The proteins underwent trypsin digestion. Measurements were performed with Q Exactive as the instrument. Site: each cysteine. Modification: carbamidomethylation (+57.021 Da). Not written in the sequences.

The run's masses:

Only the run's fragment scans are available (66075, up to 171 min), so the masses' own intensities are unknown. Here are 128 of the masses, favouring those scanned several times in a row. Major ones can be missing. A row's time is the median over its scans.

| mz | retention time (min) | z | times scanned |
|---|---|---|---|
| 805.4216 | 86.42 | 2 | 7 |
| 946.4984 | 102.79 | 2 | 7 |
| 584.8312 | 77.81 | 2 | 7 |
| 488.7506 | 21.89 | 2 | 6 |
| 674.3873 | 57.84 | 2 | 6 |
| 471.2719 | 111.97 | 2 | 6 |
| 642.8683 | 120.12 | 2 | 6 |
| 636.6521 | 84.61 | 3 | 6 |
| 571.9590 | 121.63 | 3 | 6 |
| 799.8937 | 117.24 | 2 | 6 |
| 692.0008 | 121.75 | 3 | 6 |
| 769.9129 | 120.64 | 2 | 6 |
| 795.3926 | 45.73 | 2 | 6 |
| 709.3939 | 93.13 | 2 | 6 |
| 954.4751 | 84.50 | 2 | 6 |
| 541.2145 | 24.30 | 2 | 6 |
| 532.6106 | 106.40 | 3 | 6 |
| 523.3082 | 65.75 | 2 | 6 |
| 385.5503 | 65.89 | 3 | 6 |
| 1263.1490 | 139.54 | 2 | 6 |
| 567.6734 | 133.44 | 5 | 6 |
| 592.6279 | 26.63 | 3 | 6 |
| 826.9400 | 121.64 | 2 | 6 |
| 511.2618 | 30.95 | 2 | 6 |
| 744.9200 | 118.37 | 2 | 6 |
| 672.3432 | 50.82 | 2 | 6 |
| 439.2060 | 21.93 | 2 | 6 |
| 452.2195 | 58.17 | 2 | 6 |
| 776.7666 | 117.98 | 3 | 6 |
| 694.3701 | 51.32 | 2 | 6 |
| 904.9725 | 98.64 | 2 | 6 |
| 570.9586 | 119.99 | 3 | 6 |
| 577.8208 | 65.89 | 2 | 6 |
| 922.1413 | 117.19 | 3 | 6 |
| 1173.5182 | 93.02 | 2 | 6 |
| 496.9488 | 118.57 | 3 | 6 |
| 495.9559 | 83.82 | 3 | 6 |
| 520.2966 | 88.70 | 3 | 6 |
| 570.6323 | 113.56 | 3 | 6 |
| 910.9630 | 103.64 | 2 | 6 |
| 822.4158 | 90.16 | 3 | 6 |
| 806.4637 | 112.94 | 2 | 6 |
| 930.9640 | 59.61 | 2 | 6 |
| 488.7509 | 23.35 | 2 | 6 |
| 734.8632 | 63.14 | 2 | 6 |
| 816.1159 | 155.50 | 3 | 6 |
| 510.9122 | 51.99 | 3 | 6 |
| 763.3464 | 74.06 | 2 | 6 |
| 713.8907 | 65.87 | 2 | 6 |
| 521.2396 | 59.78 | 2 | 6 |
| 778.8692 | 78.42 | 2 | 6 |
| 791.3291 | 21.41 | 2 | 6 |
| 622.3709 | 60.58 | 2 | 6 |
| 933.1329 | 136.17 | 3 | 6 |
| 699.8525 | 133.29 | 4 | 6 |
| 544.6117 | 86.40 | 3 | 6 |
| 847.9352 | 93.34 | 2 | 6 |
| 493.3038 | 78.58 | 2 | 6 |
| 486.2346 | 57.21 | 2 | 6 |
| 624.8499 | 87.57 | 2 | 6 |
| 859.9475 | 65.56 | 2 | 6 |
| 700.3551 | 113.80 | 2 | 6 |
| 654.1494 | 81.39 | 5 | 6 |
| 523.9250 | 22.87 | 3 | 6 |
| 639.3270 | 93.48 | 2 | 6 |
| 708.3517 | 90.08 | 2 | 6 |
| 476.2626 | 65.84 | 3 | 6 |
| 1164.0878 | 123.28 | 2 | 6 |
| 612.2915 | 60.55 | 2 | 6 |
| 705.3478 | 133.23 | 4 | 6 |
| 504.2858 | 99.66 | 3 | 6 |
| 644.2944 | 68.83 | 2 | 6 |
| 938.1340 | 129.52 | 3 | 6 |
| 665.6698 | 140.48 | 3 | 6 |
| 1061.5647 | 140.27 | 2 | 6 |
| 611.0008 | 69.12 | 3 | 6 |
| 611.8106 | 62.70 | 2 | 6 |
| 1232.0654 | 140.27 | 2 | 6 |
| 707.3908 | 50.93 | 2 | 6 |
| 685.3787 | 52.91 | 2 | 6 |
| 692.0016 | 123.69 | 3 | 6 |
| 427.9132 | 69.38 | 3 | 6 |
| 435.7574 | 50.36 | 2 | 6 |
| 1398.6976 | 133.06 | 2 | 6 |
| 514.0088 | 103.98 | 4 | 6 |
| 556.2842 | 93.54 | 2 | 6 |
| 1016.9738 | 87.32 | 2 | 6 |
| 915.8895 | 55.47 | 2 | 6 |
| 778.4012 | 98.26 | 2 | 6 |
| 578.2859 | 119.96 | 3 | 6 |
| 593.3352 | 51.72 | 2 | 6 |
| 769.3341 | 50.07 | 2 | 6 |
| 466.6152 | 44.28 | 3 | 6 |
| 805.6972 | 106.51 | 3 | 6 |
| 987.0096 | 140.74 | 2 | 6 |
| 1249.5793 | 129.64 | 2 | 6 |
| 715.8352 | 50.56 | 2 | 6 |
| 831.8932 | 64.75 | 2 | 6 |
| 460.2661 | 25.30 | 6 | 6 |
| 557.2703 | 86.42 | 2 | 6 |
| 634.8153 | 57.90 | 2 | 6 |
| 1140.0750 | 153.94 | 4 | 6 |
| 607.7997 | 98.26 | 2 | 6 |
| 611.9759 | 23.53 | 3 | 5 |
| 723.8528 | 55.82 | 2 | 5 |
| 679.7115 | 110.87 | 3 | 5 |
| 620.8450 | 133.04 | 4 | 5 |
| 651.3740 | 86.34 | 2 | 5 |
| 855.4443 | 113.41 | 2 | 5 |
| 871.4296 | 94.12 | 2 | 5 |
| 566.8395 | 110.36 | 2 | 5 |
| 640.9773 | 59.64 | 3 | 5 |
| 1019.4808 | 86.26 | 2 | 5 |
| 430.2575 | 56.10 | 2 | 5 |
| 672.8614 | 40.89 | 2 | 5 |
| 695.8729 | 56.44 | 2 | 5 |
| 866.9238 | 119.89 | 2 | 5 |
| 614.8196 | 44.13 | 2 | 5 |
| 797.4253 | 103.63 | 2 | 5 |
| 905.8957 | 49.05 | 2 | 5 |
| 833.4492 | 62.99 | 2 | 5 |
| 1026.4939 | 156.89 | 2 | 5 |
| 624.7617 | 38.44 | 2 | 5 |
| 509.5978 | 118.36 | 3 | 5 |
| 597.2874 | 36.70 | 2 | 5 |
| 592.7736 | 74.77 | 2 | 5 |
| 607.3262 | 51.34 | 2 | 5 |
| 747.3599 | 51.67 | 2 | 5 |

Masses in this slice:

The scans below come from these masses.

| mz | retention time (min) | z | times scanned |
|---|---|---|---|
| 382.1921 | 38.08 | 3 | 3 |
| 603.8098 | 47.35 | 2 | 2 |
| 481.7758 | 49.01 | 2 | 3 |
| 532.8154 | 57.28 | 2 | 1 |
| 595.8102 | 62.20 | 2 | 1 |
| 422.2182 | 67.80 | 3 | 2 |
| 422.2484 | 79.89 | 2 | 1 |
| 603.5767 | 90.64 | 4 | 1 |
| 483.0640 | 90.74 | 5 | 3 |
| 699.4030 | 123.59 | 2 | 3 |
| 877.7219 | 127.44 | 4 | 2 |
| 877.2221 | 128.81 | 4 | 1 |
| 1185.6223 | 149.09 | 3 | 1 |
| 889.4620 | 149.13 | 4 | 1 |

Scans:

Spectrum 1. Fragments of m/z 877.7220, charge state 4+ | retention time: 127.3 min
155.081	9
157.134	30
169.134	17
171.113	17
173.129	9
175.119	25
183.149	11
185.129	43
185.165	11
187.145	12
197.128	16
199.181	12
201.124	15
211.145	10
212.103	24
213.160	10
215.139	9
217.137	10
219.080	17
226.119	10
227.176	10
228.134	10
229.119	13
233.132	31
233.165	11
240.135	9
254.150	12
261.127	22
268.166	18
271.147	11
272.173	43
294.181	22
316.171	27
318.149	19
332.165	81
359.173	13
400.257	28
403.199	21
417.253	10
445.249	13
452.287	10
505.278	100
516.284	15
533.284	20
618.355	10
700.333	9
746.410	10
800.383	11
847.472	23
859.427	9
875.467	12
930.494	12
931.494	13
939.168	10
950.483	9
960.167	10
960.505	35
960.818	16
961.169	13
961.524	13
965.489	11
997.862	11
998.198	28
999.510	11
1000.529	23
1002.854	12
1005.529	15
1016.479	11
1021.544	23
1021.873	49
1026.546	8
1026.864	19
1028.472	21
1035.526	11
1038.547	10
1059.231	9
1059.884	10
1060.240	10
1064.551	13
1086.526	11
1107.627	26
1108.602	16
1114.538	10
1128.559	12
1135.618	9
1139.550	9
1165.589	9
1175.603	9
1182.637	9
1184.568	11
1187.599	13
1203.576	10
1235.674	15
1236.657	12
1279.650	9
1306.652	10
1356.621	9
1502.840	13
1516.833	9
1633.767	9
Peaks accounted for:
- 294.18: y2+
- 505.28: y4+
- 618.36: y5+
- 746.41: y6+
- 847.47: y7+
- 1107.63: y9+
- 1236.66: y10+
- 931.49: y24+++
- 960.51: y25+++
- 998.20: y26+++
- 1021.87: y27+++
- 185.13: b2+
- 332.17: b3+
- 445.25: b4+
- 516.28: b5+
- 268.17: b3-CH4SO+
- 452.29: b5-CH4SO+
- 157.13: a2+
- 417.25: a4+
- 359.17: int PNF
- 400.26: int LTGK
- 403.20: int AM[Oxidation]IA
Proposed peptide: LAM[Oxidation]IAISGM[Oxidation]THHYFLTGKGPIEFITQIPNFK
Certainty: 20%
Could also be: LAM[Oxidation]IAISGMTH[Oxidation]HYFLTGKGPIEFITQIPNFK, probability 5%; LAM[Oxidation]IAISGMTHH[Oxidation]YFLTGKGPIEFITQIPNFK, probability 5%
The fragments leave the site open.

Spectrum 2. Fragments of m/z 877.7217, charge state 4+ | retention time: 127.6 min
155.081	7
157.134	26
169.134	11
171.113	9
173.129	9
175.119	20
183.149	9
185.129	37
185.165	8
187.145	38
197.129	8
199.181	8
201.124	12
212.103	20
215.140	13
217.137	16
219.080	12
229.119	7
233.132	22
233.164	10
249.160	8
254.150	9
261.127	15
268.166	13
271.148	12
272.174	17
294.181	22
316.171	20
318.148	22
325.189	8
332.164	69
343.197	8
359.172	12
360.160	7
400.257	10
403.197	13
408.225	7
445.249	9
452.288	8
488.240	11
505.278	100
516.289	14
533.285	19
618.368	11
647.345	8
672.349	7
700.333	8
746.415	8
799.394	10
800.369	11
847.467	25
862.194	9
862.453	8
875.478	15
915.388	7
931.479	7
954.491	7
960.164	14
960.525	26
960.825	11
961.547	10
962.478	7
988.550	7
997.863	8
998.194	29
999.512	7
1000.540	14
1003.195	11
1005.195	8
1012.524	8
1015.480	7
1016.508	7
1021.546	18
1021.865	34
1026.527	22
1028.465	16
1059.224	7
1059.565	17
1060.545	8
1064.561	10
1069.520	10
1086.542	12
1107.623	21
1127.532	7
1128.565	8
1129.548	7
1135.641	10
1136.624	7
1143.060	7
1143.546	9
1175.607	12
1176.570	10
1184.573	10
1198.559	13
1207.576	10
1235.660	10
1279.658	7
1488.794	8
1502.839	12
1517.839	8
Peaks accounted for:
- 294.18: y2+
- 408.23: y3+
- 505.28: y4+
- 618.37: y5+
- 746.42: y6+
- 847.47: y7+
- 1107.62: y9+
- 931.48: y24+++
- 998.19: y26+++
- 1021.87: y27+++
- 1059.57: y28+++
- 185.13: b2+
- 332.16: b3+
- 445.25: b4+
- 516.29: b5+
- 1235.66: y21-NH3++
- 268.17: b3-CH4SO+
- 452.29: b5-CH4SO+
- 157.13: a2+
- 325.19: int IPN
- 343.20: int ITQ
- 359.17: int PNF
- 400.26: int LTGK
Proposed peptide: LAM[Oxidation]IAISGM[Oxidation]THHYFLTGKGPIEFITQIPNFK
Certainty: 20%
Could also be: LAM[Oxidation]IAISGMTH[Oxidation]HYFLTGKGPIEFITQIPNFK, probability 5%; LAM[Oxidation]IAISGMTHH[Oxidation]YFLTGKGPIEFITQIPNFK, probability 5%
The fragments leave the site open.

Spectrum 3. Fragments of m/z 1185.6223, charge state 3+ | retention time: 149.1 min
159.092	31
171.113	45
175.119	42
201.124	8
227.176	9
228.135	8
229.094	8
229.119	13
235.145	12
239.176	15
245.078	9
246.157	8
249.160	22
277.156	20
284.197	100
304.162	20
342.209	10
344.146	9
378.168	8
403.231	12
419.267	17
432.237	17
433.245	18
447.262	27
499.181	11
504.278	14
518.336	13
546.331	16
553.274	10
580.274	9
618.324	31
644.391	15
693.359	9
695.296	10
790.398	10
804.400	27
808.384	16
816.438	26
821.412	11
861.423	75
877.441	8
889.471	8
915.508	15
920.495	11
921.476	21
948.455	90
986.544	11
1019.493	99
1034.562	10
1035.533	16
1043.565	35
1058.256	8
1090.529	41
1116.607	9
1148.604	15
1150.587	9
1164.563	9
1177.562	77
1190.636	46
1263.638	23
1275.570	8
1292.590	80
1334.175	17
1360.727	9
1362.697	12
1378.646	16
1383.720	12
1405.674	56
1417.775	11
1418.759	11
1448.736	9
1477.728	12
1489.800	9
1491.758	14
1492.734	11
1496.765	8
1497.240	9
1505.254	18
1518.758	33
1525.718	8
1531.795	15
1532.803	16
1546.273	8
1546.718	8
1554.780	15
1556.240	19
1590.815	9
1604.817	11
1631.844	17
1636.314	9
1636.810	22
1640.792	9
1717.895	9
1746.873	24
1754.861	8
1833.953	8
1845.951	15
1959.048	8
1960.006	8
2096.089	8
Peaks accounted for:
- 175.12: y1+
- 304.16: y2+
- 403.23: y3+
- 504.28: y4+
- 618.32: y5+
- 804.40: y6+
- 861.42: y7+
- 948.46: y8+
- 1019.49: y9+
- 1090.53: y10+
- 1177.56: y11+
- 1292.59: y12+
- 1405.67: y13+
- 1518.76: y14+
- 1631.84: y15+
- 1746.87: y16+
- 1845.95: y17+
- 2096.09: y19+
- 1505.25: y27++
- 1554.78: y28++
- 1636.31: y29++
- 171.11: b2+
- 284.20: b3+
- 447.26: b4+
- 546.33: b5+
- 790.40: b7+
- 889.47: b8+
- 1116.61: b10+
- 580.27: y11-H2O++
- 1275.57: y12-NH3+
- 1546.27: y28-NH3++
- 419.27: a4+
- 518.34: a5+
- 201.12: int TV
- 227.18: int IL
- 228.14: int NL
- 229.12: int EV
- 245.08: int DE
- 249.16: int LY-CO
- 277.16: int LY
- 344.15: int VDE
- 378.17: int YVD
- 159.09: imm. W
- 1636.81: y29++ 13C
Proposed peptide: GILYVDEVNLLDDHLVDILLDSAASGWNTVER
Certainty: 99%

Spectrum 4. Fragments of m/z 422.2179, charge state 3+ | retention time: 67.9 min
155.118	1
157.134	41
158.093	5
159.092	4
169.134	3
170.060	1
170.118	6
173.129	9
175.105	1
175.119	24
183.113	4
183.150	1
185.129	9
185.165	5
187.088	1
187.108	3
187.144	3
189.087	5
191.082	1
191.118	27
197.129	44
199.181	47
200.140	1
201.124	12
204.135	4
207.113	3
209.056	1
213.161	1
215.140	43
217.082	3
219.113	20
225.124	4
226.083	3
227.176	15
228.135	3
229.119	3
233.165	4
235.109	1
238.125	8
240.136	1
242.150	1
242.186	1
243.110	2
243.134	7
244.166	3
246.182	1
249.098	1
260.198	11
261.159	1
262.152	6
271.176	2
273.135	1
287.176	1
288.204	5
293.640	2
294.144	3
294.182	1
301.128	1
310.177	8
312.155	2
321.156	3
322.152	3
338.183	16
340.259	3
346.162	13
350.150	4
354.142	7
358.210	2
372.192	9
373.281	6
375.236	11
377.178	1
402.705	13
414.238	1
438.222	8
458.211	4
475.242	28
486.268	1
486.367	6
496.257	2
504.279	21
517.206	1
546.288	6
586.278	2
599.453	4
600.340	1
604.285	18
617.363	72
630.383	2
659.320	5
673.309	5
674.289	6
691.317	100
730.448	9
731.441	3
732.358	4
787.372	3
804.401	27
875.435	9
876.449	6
Peaks accounted for:
- 175.12: y1+
- 262.15: y2+
- 158.09: b3++
- 604.29: b6+
- 691.32: b7+
- 346.16: b7++
- 804.40: b8+
- 402.71: b8++
- 875.44: b9+
- 438.22: b9++
- 586.28: b6-H2O+
- 293.64: b6-H2O++
- 673.31: b7-H2O+
- 674.29: b7-NH3+
- 787.37: b8-NH3+
Proposed peptide: TGRMASSLAQSR
Certainty: 95%

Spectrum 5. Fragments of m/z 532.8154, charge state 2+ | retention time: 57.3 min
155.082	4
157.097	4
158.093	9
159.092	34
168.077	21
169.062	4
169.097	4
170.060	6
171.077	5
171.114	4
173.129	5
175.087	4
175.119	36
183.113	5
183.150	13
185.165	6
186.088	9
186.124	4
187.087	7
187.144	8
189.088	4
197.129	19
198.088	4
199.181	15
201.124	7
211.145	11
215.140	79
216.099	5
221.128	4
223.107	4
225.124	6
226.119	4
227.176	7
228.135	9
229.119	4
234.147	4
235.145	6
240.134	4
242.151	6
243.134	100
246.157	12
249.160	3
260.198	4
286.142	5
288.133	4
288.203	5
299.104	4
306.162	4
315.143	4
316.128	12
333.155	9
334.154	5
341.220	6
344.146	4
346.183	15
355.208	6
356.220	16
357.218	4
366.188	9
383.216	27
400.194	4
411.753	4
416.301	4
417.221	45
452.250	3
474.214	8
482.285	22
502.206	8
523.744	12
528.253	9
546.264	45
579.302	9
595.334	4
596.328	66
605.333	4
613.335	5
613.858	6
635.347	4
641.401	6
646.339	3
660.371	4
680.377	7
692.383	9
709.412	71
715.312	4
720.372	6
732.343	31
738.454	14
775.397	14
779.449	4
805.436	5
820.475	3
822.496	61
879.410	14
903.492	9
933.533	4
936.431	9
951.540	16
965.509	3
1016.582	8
Peaks accounted for:
- 175.12: y1+
- 246.16: y2+
- 383.22: y3+
- 482.29: y4+
- 596.33: y5+
- 709.41: y6+
- 355.21: y6++
- 822.50: y7+
- 411.75: y7++
- 951.54: y8+
- 243.13: b2+
- 356.22: b3+
- 158.09: y1-NH3+
- 366.19: y3-NH3+
- 579.30: y5-NH3+
- 692.38: y6-NH3+
- 933.53: y8-H2O+
- 225.12: b2-H2O+
- 215.14: a2+
- 199.18: int IL-CO
- 227.18: int IL
- 228.14: int LN
- 341.22: int ILN
Proposed peptide: LEILNVHAR
Certainty: 99%

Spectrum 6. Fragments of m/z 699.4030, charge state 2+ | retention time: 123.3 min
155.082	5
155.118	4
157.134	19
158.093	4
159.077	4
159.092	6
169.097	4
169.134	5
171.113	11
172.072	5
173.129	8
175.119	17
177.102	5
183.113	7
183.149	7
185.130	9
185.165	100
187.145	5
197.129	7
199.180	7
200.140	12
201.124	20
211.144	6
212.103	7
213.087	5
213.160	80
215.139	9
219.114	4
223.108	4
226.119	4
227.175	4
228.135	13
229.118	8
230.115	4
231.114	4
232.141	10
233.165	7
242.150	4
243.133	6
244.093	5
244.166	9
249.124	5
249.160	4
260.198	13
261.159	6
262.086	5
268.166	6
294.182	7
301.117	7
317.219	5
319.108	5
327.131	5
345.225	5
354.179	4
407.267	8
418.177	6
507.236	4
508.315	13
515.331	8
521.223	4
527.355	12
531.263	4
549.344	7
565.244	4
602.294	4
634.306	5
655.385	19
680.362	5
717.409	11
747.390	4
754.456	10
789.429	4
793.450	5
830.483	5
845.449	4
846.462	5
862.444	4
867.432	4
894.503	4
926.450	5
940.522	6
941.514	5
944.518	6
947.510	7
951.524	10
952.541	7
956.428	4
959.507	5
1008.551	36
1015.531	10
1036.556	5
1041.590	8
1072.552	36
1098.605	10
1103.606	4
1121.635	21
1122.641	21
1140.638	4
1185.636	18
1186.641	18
Peaks accounted for:
- 260.20: y2+
- 407.27: y3+
- 508.32: y4+
- 655.39: y5+
- 754.46: y6+
- 1015.53: y9+
- 1072.55: y10+
- 1185.64: y11+
- 213.16: b2+
- 1008.55: y10-CH4SO+
- 1121.64: y11-CH4SO+
- 185.17: a2+
- 172.07: int GGG
- 228.14: int IGG
- 262.09: int GGM[Oxidation]
- 319.11: int GGGM[Oxidation]
- 1122.64: y11-CH4SO+ 13C
- 1186.64: y11+ 13C
Proposed peptide: LVIGGGM[Oxidation]VFTFLK
Certainty: 99%

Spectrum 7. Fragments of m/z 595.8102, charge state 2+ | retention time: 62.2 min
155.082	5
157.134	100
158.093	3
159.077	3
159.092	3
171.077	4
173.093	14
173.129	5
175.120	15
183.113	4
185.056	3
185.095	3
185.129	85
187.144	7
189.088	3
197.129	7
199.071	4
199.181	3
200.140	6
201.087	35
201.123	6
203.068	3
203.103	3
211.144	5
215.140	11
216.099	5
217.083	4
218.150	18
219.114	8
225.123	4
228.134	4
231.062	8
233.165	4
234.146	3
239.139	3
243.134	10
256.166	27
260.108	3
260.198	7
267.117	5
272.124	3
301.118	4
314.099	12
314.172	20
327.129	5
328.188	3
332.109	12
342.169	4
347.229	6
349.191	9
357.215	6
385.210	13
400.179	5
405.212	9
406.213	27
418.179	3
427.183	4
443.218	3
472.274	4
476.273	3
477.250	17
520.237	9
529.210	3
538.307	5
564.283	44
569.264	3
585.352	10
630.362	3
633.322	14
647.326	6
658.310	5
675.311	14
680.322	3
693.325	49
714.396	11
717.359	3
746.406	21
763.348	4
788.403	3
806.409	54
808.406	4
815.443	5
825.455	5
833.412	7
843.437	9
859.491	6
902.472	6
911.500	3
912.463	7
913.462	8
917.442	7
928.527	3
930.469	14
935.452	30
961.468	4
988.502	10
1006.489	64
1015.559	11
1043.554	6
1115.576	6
Peaks accounted for:
- 218.15: y2+
- 349.19: y3+
- 406.21: y4+
- 564.28: y6+
- 693.33: y7+
- 806.41: y8+
- 935.45: y9+
- 1006.49: y10+
- 185.13: b2+
- 256.17: b3+
- 385.21: b4+
- 200.14: y2-H2O+
- 201.12: y2-NH3+
- 675.31: y7-H2O+
- 788.40: y8-H2O+
- 917.44: y9-H2O+
- 157.13: a2+
- 357.22: a4+
- 159.08: int GT
- 173.09: int AE-CO
- 201.09: int AE
- 215.14: int EL-CO
- 216.10: int GTG
- 225.12: int EL-H2O
- 243.13: int EL
- 260.11: int GMA
- 314.17: int LAE
- 443.22: int AELE
Proposed peptide: ALAELEGTGMAK
Certainty: 99%

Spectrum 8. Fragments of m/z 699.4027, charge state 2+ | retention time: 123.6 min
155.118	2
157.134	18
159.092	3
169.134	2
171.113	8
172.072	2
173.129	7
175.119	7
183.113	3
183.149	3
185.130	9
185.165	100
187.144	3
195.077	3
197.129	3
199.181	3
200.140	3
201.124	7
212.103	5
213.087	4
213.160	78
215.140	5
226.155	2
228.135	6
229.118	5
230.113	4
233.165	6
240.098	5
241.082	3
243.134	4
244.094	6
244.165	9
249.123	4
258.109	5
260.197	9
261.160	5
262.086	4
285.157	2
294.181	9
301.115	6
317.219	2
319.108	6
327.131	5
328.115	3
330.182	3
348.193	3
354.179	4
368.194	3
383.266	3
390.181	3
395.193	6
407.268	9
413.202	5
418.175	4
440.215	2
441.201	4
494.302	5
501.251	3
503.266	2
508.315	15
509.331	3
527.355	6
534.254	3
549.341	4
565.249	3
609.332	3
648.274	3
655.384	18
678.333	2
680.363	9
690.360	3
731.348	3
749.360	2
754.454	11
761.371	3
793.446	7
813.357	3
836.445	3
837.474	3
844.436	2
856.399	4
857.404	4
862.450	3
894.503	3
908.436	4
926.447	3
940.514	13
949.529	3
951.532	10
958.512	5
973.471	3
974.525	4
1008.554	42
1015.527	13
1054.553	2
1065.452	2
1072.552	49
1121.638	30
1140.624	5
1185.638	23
Same precursor as scan 6 and at about the same time. Shared peaks include scan 6's y2+, y3+, y4+, y5+, y6+, y9+, y10+ and y11+.
Peaks accounted for:
- 260.20: y2+
- 407.27: y3+
- 508.32: y4+
- 655.38: y5+
- 754.45: y6+
- 958.51: y8+
- 1015.53: y9+
- 1072.55: y10+
- 1185.64: y11+
- 213.16: b2+
- 383.27: b4+
- 951.53: y9-CH4SO+
- 1008.55: y10-CH4SO+
- 1121.64: y11-CH4SO+
- 185.17: a2+
- 171.11: int IG
- 172.07: int GGG
- 228.14: int IGG
- 233.17: int FL-CO
- 249.12: int FT
- 261.16: int FL
- 262.09: int GGM[Oxidation]
- 285.16: int IGGG
- 319.11: int GGGM[Oxidation]
- 330.18: int VFT-H2O
- 348.19: int VFT
Proposed peptide: LVIGGGM[Oxidation]VFTFLK
Certainty: 99%

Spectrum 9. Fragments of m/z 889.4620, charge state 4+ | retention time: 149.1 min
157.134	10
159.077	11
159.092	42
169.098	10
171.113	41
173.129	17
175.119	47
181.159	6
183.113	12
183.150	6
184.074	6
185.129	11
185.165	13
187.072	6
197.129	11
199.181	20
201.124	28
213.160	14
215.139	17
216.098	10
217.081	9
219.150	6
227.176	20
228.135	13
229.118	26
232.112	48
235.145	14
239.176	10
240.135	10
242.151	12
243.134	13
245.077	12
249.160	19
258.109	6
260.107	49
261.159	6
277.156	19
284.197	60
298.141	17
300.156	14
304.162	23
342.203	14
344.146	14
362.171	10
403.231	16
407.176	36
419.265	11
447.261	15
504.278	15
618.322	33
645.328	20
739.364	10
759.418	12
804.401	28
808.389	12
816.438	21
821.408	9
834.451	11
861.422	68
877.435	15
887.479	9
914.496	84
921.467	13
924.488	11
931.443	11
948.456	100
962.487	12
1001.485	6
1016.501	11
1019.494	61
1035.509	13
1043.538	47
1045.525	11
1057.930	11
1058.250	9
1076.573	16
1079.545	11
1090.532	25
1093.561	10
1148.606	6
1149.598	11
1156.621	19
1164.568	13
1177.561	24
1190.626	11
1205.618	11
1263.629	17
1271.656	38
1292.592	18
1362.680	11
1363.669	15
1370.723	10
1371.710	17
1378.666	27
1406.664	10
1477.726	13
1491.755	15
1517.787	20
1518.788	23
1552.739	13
Same neutral mass as scan 3, in a different charge state and at about the same time. Recurring here: that scan's y5+, y6+, y7+, y8+, y9+, y10+, y11+ and y12+.
Peaks accounted for:
- 175.12: y1+
- 304.16: y2+
- 403.23: y3+
- 504.28: y4+
- 618.32: y5+
- 804.40: y6+
- 861.42: y7+
- 948.46: y8+
- 1019.49: y9+
- 1090.53: y10+
- 1177.56: y11+
- 1292.59: y12+
- 171.11: b2+
- 284.20: b3+
- 447.26: b4+
- 962.49: b17++
- 1001.49: y9-H2O+
- 419.27: a4+
- 216.10: int ASG
- 342.20: int LLD
- 344.15: int VDE
- 159.09: imm. W
Proposed peptide: GILYVDEVNLLDDHLVDILLDSAASGWNTVER
Certainty: 99%

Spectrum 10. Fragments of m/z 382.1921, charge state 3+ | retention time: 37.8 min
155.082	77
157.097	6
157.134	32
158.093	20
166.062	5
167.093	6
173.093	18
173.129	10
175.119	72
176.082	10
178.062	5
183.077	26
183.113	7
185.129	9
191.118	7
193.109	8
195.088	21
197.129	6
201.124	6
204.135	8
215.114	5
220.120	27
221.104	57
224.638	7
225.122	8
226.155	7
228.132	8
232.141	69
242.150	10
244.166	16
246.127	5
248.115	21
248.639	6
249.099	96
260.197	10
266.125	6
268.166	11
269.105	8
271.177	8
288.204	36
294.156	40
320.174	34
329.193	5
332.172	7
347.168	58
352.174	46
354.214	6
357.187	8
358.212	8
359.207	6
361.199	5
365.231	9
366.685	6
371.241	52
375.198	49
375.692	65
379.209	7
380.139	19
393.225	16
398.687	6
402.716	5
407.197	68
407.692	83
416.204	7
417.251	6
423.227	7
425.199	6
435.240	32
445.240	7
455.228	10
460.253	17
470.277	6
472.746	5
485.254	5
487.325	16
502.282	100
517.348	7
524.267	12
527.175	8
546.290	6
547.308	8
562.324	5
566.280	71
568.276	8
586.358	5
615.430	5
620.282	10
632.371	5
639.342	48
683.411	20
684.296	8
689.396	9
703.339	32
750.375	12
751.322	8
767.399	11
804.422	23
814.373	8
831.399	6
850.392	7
Peaks accounted for:
- 175.12: y1+
- 288.20: y2+
- 435.24: y3+
- 566.28: y4+
- 703.34: y5+
- 352.17: y5++
- 831.40: y6+
- 416.20: y6++
- 472.75: y7++
- 158.09: y1-NH3+
- 271.18: y2-NH3+
- 371.24: y3-CH4SO+
- 502.28: y4-CH4SO+
- 639.34: y5-CH4SO+
- 320.17: y5-CH4SO++
- 767.40: y6-CH4SO+
- 814.37: y6-NH3+
- 407.69: y6-NH3++
- 183.08: b2-H2O+
- 173.09: a2+
- 379.21: int IQH
Proposed peptide: EAIQHMM[Oxidation]IR
Certainty: 95%
Could also be: EAIQHM[Oxidation]MIR, probability 5%
The fragments leave the site open.

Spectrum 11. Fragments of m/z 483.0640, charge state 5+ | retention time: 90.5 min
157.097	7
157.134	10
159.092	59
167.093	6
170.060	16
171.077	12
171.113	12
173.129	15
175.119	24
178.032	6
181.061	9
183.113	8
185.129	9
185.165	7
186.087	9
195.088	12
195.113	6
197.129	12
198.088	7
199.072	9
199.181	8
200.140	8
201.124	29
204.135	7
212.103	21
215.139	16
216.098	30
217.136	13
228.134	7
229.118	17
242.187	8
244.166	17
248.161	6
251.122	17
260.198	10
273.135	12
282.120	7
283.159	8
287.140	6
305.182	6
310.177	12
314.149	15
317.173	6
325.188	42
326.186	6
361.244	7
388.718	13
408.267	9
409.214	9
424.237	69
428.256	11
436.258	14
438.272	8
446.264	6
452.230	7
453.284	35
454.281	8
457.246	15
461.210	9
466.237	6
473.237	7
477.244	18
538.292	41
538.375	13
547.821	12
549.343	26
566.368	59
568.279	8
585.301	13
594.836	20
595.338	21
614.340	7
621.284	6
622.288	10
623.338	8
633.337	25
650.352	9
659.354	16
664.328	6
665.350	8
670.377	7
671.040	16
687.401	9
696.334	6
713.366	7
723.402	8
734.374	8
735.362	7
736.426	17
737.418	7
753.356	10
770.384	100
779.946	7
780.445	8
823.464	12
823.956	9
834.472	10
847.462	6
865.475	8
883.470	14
Peaks accounted for:
- 175.12: y1+
- 388.72: y7++
- 847.46: y8+
- 424.24: y8++
- 283.16: y8+++
- 538.29: y10++
- 594.84: y11++
- 659.35: y12++
- 723.40: y13++
- 779.95: y14++
- 823.46: y15++
- 216.10: b2+
- 466.24: y5-NH3+
- 473.24: y9-NH3++
- 650.35: y12-H2O++
- 883.47: y16-NH3++
- 198.09: b2-H2O+
- 199.07: b2-NH3+
- 212.10: int PGG
- 228.13: int GIG
- 282.12: int GHS
- 159.09: imm. W
- 595.34: y11++ 13C
- 780.45: y14++ 13C
Proposed peptide: TNWGIGHSLKEILDAHRPPGGR
Certainty: 90%

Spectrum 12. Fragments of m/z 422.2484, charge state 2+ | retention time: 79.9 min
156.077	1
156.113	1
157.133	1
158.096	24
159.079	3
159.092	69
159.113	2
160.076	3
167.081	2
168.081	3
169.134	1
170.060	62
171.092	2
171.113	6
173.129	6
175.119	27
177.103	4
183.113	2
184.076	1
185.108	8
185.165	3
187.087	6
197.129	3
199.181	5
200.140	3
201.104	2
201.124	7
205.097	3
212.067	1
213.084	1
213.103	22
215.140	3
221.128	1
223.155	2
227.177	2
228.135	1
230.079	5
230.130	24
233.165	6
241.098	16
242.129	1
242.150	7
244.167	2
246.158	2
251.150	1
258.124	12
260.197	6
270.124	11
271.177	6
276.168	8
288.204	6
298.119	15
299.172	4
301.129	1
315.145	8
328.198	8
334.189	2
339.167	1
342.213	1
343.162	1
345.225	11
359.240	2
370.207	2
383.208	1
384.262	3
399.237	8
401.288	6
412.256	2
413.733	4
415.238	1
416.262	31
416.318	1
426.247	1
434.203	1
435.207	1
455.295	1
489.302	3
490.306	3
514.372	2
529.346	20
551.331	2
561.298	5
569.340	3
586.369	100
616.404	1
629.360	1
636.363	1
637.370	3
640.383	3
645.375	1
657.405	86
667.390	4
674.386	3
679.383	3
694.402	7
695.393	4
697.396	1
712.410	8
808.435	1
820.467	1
Peaks accounted for:
- 175.12: y1+
- 288.20: y2+
- 345.23: y3+
- 416.26: y4+
- 529.35: y5+
- 586.37: y6+
- 657.41: y7+
- 258.12: b2+
- 315.15: b3+
- 271.18: y2-NH3+
- 328.20: y3-NH3+
- 399.24: y4-NH3+
- 569.34: y6-NH3+
- 640.38: y7-NH3+
- 230.13: a2+
- 413.73: parent-NH3++
- 171.11: int GL
- 242.15: int AGL
- 299.17: int GLAG
- 159.09: imm. W
Proposed peptide: WAGLAGIR
Certainty: 99%

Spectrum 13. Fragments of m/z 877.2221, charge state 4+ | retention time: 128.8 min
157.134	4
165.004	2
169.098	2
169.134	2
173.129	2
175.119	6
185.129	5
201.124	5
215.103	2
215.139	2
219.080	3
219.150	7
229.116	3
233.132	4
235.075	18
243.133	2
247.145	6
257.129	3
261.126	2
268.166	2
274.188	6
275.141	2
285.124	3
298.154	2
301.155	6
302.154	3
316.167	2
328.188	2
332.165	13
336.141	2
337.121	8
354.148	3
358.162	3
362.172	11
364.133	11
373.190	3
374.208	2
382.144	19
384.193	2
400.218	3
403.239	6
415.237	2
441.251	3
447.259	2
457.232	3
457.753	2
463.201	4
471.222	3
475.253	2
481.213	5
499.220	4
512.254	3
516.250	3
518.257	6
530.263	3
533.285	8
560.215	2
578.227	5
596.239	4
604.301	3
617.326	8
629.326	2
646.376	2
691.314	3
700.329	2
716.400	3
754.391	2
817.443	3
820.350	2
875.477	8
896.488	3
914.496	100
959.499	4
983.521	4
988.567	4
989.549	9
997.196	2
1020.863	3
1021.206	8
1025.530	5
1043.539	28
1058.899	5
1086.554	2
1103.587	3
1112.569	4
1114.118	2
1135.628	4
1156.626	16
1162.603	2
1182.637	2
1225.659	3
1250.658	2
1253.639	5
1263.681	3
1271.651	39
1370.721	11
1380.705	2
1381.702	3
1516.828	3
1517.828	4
Peaks accounted for: none made
Proposed peptide: no peptide assigned

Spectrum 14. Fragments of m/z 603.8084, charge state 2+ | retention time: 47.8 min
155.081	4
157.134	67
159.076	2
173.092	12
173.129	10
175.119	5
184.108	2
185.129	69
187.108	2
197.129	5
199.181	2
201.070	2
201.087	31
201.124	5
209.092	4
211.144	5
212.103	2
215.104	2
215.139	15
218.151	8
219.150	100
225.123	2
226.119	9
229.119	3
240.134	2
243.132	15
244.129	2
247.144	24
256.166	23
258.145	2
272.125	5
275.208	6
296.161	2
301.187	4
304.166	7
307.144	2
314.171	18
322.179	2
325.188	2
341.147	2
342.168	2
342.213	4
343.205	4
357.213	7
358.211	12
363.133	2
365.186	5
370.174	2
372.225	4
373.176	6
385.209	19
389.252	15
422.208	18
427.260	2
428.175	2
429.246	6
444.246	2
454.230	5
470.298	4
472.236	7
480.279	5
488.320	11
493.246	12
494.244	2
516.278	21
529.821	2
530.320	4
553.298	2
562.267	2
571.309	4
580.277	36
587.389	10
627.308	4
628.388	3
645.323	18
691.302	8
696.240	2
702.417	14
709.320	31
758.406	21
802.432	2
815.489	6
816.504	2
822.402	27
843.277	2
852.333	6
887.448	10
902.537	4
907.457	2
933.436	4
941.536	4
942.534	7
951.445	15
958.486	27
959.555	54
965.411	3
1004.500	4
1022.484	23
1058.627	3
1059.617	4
Compared with scan 7, this peptide measures about 16.00 Da heavier. Shared peaks include scan 7's b2+, b3+, b4+ and y2+. Moved by the same mass: that scan's y3+ to 365.19, y4+ to 422.21, y6+ to 580.28, y7+ to 709.32, y8+ to 822.40.
Peaks accounted for:
- 218.15: y2+
- 365.19: y3+
- 422.21: y4+
- 580.28: y6+
- 709.32: y7+
- 822.40: y8+
- 951.45: y9+
- 1022.48: y10+
- 185.13: b2+
- 256.17: b3+
- 385.21: b4+
- 201.12: y2-NH3+
- 301.19: y3-CH4SO+
- 358.21: y4-CH4SO+
- 516.28: y6-CH4SO+
- 562.27: y6-H2O+
- 645.32: y7-CH4SO+
- 691.30: y7-H2O+
- 758.41: y8-CH4SO+
- 887.45: y9-CH4SO+
- 933.44: y9-H2O+
- 958.49: y10-CH4SO+
- 480.28: b5-H2O+
- 157.13: a2+
- 357.21: a4+
- 296.16: int LAE-H2O
- 314.17: int LAE
- 363.13: int GTGM[Oxidation]
Proposed peptide: ALAELEGTGM[Oxidation]AK
Certainty: 99%

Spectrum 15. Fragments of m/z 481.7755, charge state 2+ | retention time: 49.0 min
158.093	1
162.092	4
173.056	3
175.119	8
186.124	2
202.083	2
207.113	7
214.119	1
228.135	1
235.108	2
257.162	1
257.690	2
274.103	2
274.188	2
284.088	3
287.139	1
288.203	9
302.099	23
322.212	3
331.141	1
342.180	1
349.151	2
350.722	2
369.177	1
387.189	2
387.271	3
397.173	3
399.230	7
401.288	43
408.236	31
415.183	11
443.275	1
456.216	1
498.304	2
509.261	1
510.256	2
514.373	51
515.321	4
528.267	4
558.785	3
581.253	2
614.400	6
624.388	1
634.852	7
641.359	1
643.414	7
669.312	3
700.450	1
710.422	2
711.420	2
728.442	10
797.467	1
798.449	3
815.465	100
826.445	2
Peaks accounted for:
- 175.12: y1+
- 274.19: y2+
- 387.27: y3+
- 614.40: y5+
- 728.44: y6+
- 815.47: y7+
- 408.24: y7++
- 235.11: b2+
- 349.15: b3+
- 158.09: y1-NH3+
- 257.16: y2-NH3+
- 498.30: y4-NH3+
- 711.42: y6-NH3+
- 797.47: y7-H2O+
- 798.45: y7-NH3+
- 399.23: y7-H2O++
- 331.14: b3-H2O+
- 207.11: a2+
- 186.12: int NV-CO
- 202.08: int SN
- 214.12: int NV
- 228.14: int VQ
- 342.18: int NVQ
Proposed peptide: FSNVQIVR
Certainty: 99%

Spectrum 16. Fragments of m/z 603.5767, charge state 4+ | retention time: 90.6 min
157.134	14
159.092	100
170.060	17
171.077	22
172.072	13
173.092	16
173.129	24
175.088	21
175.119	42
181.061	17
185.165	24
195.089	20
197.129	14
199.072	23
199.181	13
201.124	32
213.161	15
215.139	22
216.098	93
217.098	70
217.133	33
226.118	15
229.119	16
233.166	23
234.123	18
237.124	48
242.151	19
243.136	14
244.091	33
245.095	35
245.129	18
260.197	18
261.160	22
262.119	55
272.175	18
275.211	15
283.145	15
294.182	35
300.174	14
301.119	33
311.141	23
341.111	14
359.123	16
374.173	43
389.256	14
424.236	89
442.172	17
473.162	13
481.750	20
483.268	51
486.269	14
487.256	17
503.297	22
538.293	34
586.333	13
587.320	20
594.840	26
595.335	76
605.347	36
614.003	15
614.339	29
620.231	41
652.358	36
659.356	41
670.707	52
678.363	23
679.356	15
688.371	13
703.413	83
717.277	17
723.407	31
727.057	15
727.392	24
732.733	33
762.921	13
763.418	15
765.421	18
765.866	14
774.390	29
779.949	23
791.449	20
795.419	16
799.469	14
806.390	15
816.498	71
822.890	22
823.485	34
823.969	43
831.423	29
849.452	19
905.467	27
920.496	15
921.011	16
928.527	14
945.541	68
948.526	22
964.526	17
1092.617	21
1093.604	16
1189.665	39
The same neutral mass as scan 11, at another charge and at about the same time. The peaks in common include that scan's b2+, y1+, y8++, y10++, y11++, y12++, y13++ and y14++.
Peaks accounted for:
- 175.12: y1+
- 483.27: y5+
- 424.24: y8++
- 481.75: y9++
- 538.29: y10++
- 594.84: y11++
- 659.36: y12++
- 723.41: y13++
- 779.95: y14++
- 920.50: y17++
- 614.00: y17+++
- 670.71: y19+++
- 732.73: y20+++
- 216.10: b2+
- 727.39: b20+++
- 199.07: b2-NH3+
- 442.17: b4-NH3+
- 159.09: imm. W
- 614.34: y17+++ 13C
Proposed peptide: TNWGIGHSLKEILDAHRPPGGR
Certainty: 99%

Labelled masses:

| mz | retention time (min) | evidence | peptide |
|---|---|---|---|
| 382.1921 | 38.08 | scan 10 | EAIQHMM[Oxidation]IR (site uncertain) |
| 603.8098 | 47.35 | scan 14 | ALAELEGTGM[Oxidation]AK |
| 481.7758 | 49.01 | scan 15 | FSNVQIVR |
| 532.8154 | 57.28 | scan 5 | LEILNVHAR |
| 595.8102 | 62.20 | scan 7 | ALAELEGTGMAK |
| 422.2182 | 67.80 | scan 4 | TGRMASSLAQSR |
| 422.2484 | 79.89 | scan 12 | WAGLAGIR |
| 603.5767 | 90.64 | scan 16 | TNWGIGHSLKEILDAHRPPGGR |
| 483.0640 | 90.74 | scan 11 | TNWGIGHSLKEILDAHRPPGGR |
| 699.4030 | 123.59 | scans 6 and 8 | LVIGGGM[Oxidation]VFTFLK |
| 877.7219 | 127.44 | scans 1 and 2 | LAM[Oxidation]IAISGM[Oxidation]THHYFLTGKGPIEFITQIPNFK (only a guess) |
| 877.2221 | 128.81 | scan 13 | unknown |
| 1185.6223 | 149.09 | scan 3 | GILYVDEVNLLDDHLVDILLDSAASGWNTVER |
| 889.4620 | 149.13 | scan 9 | GILYVDEVNLLDDHLVDILLDSAASGWNTVER |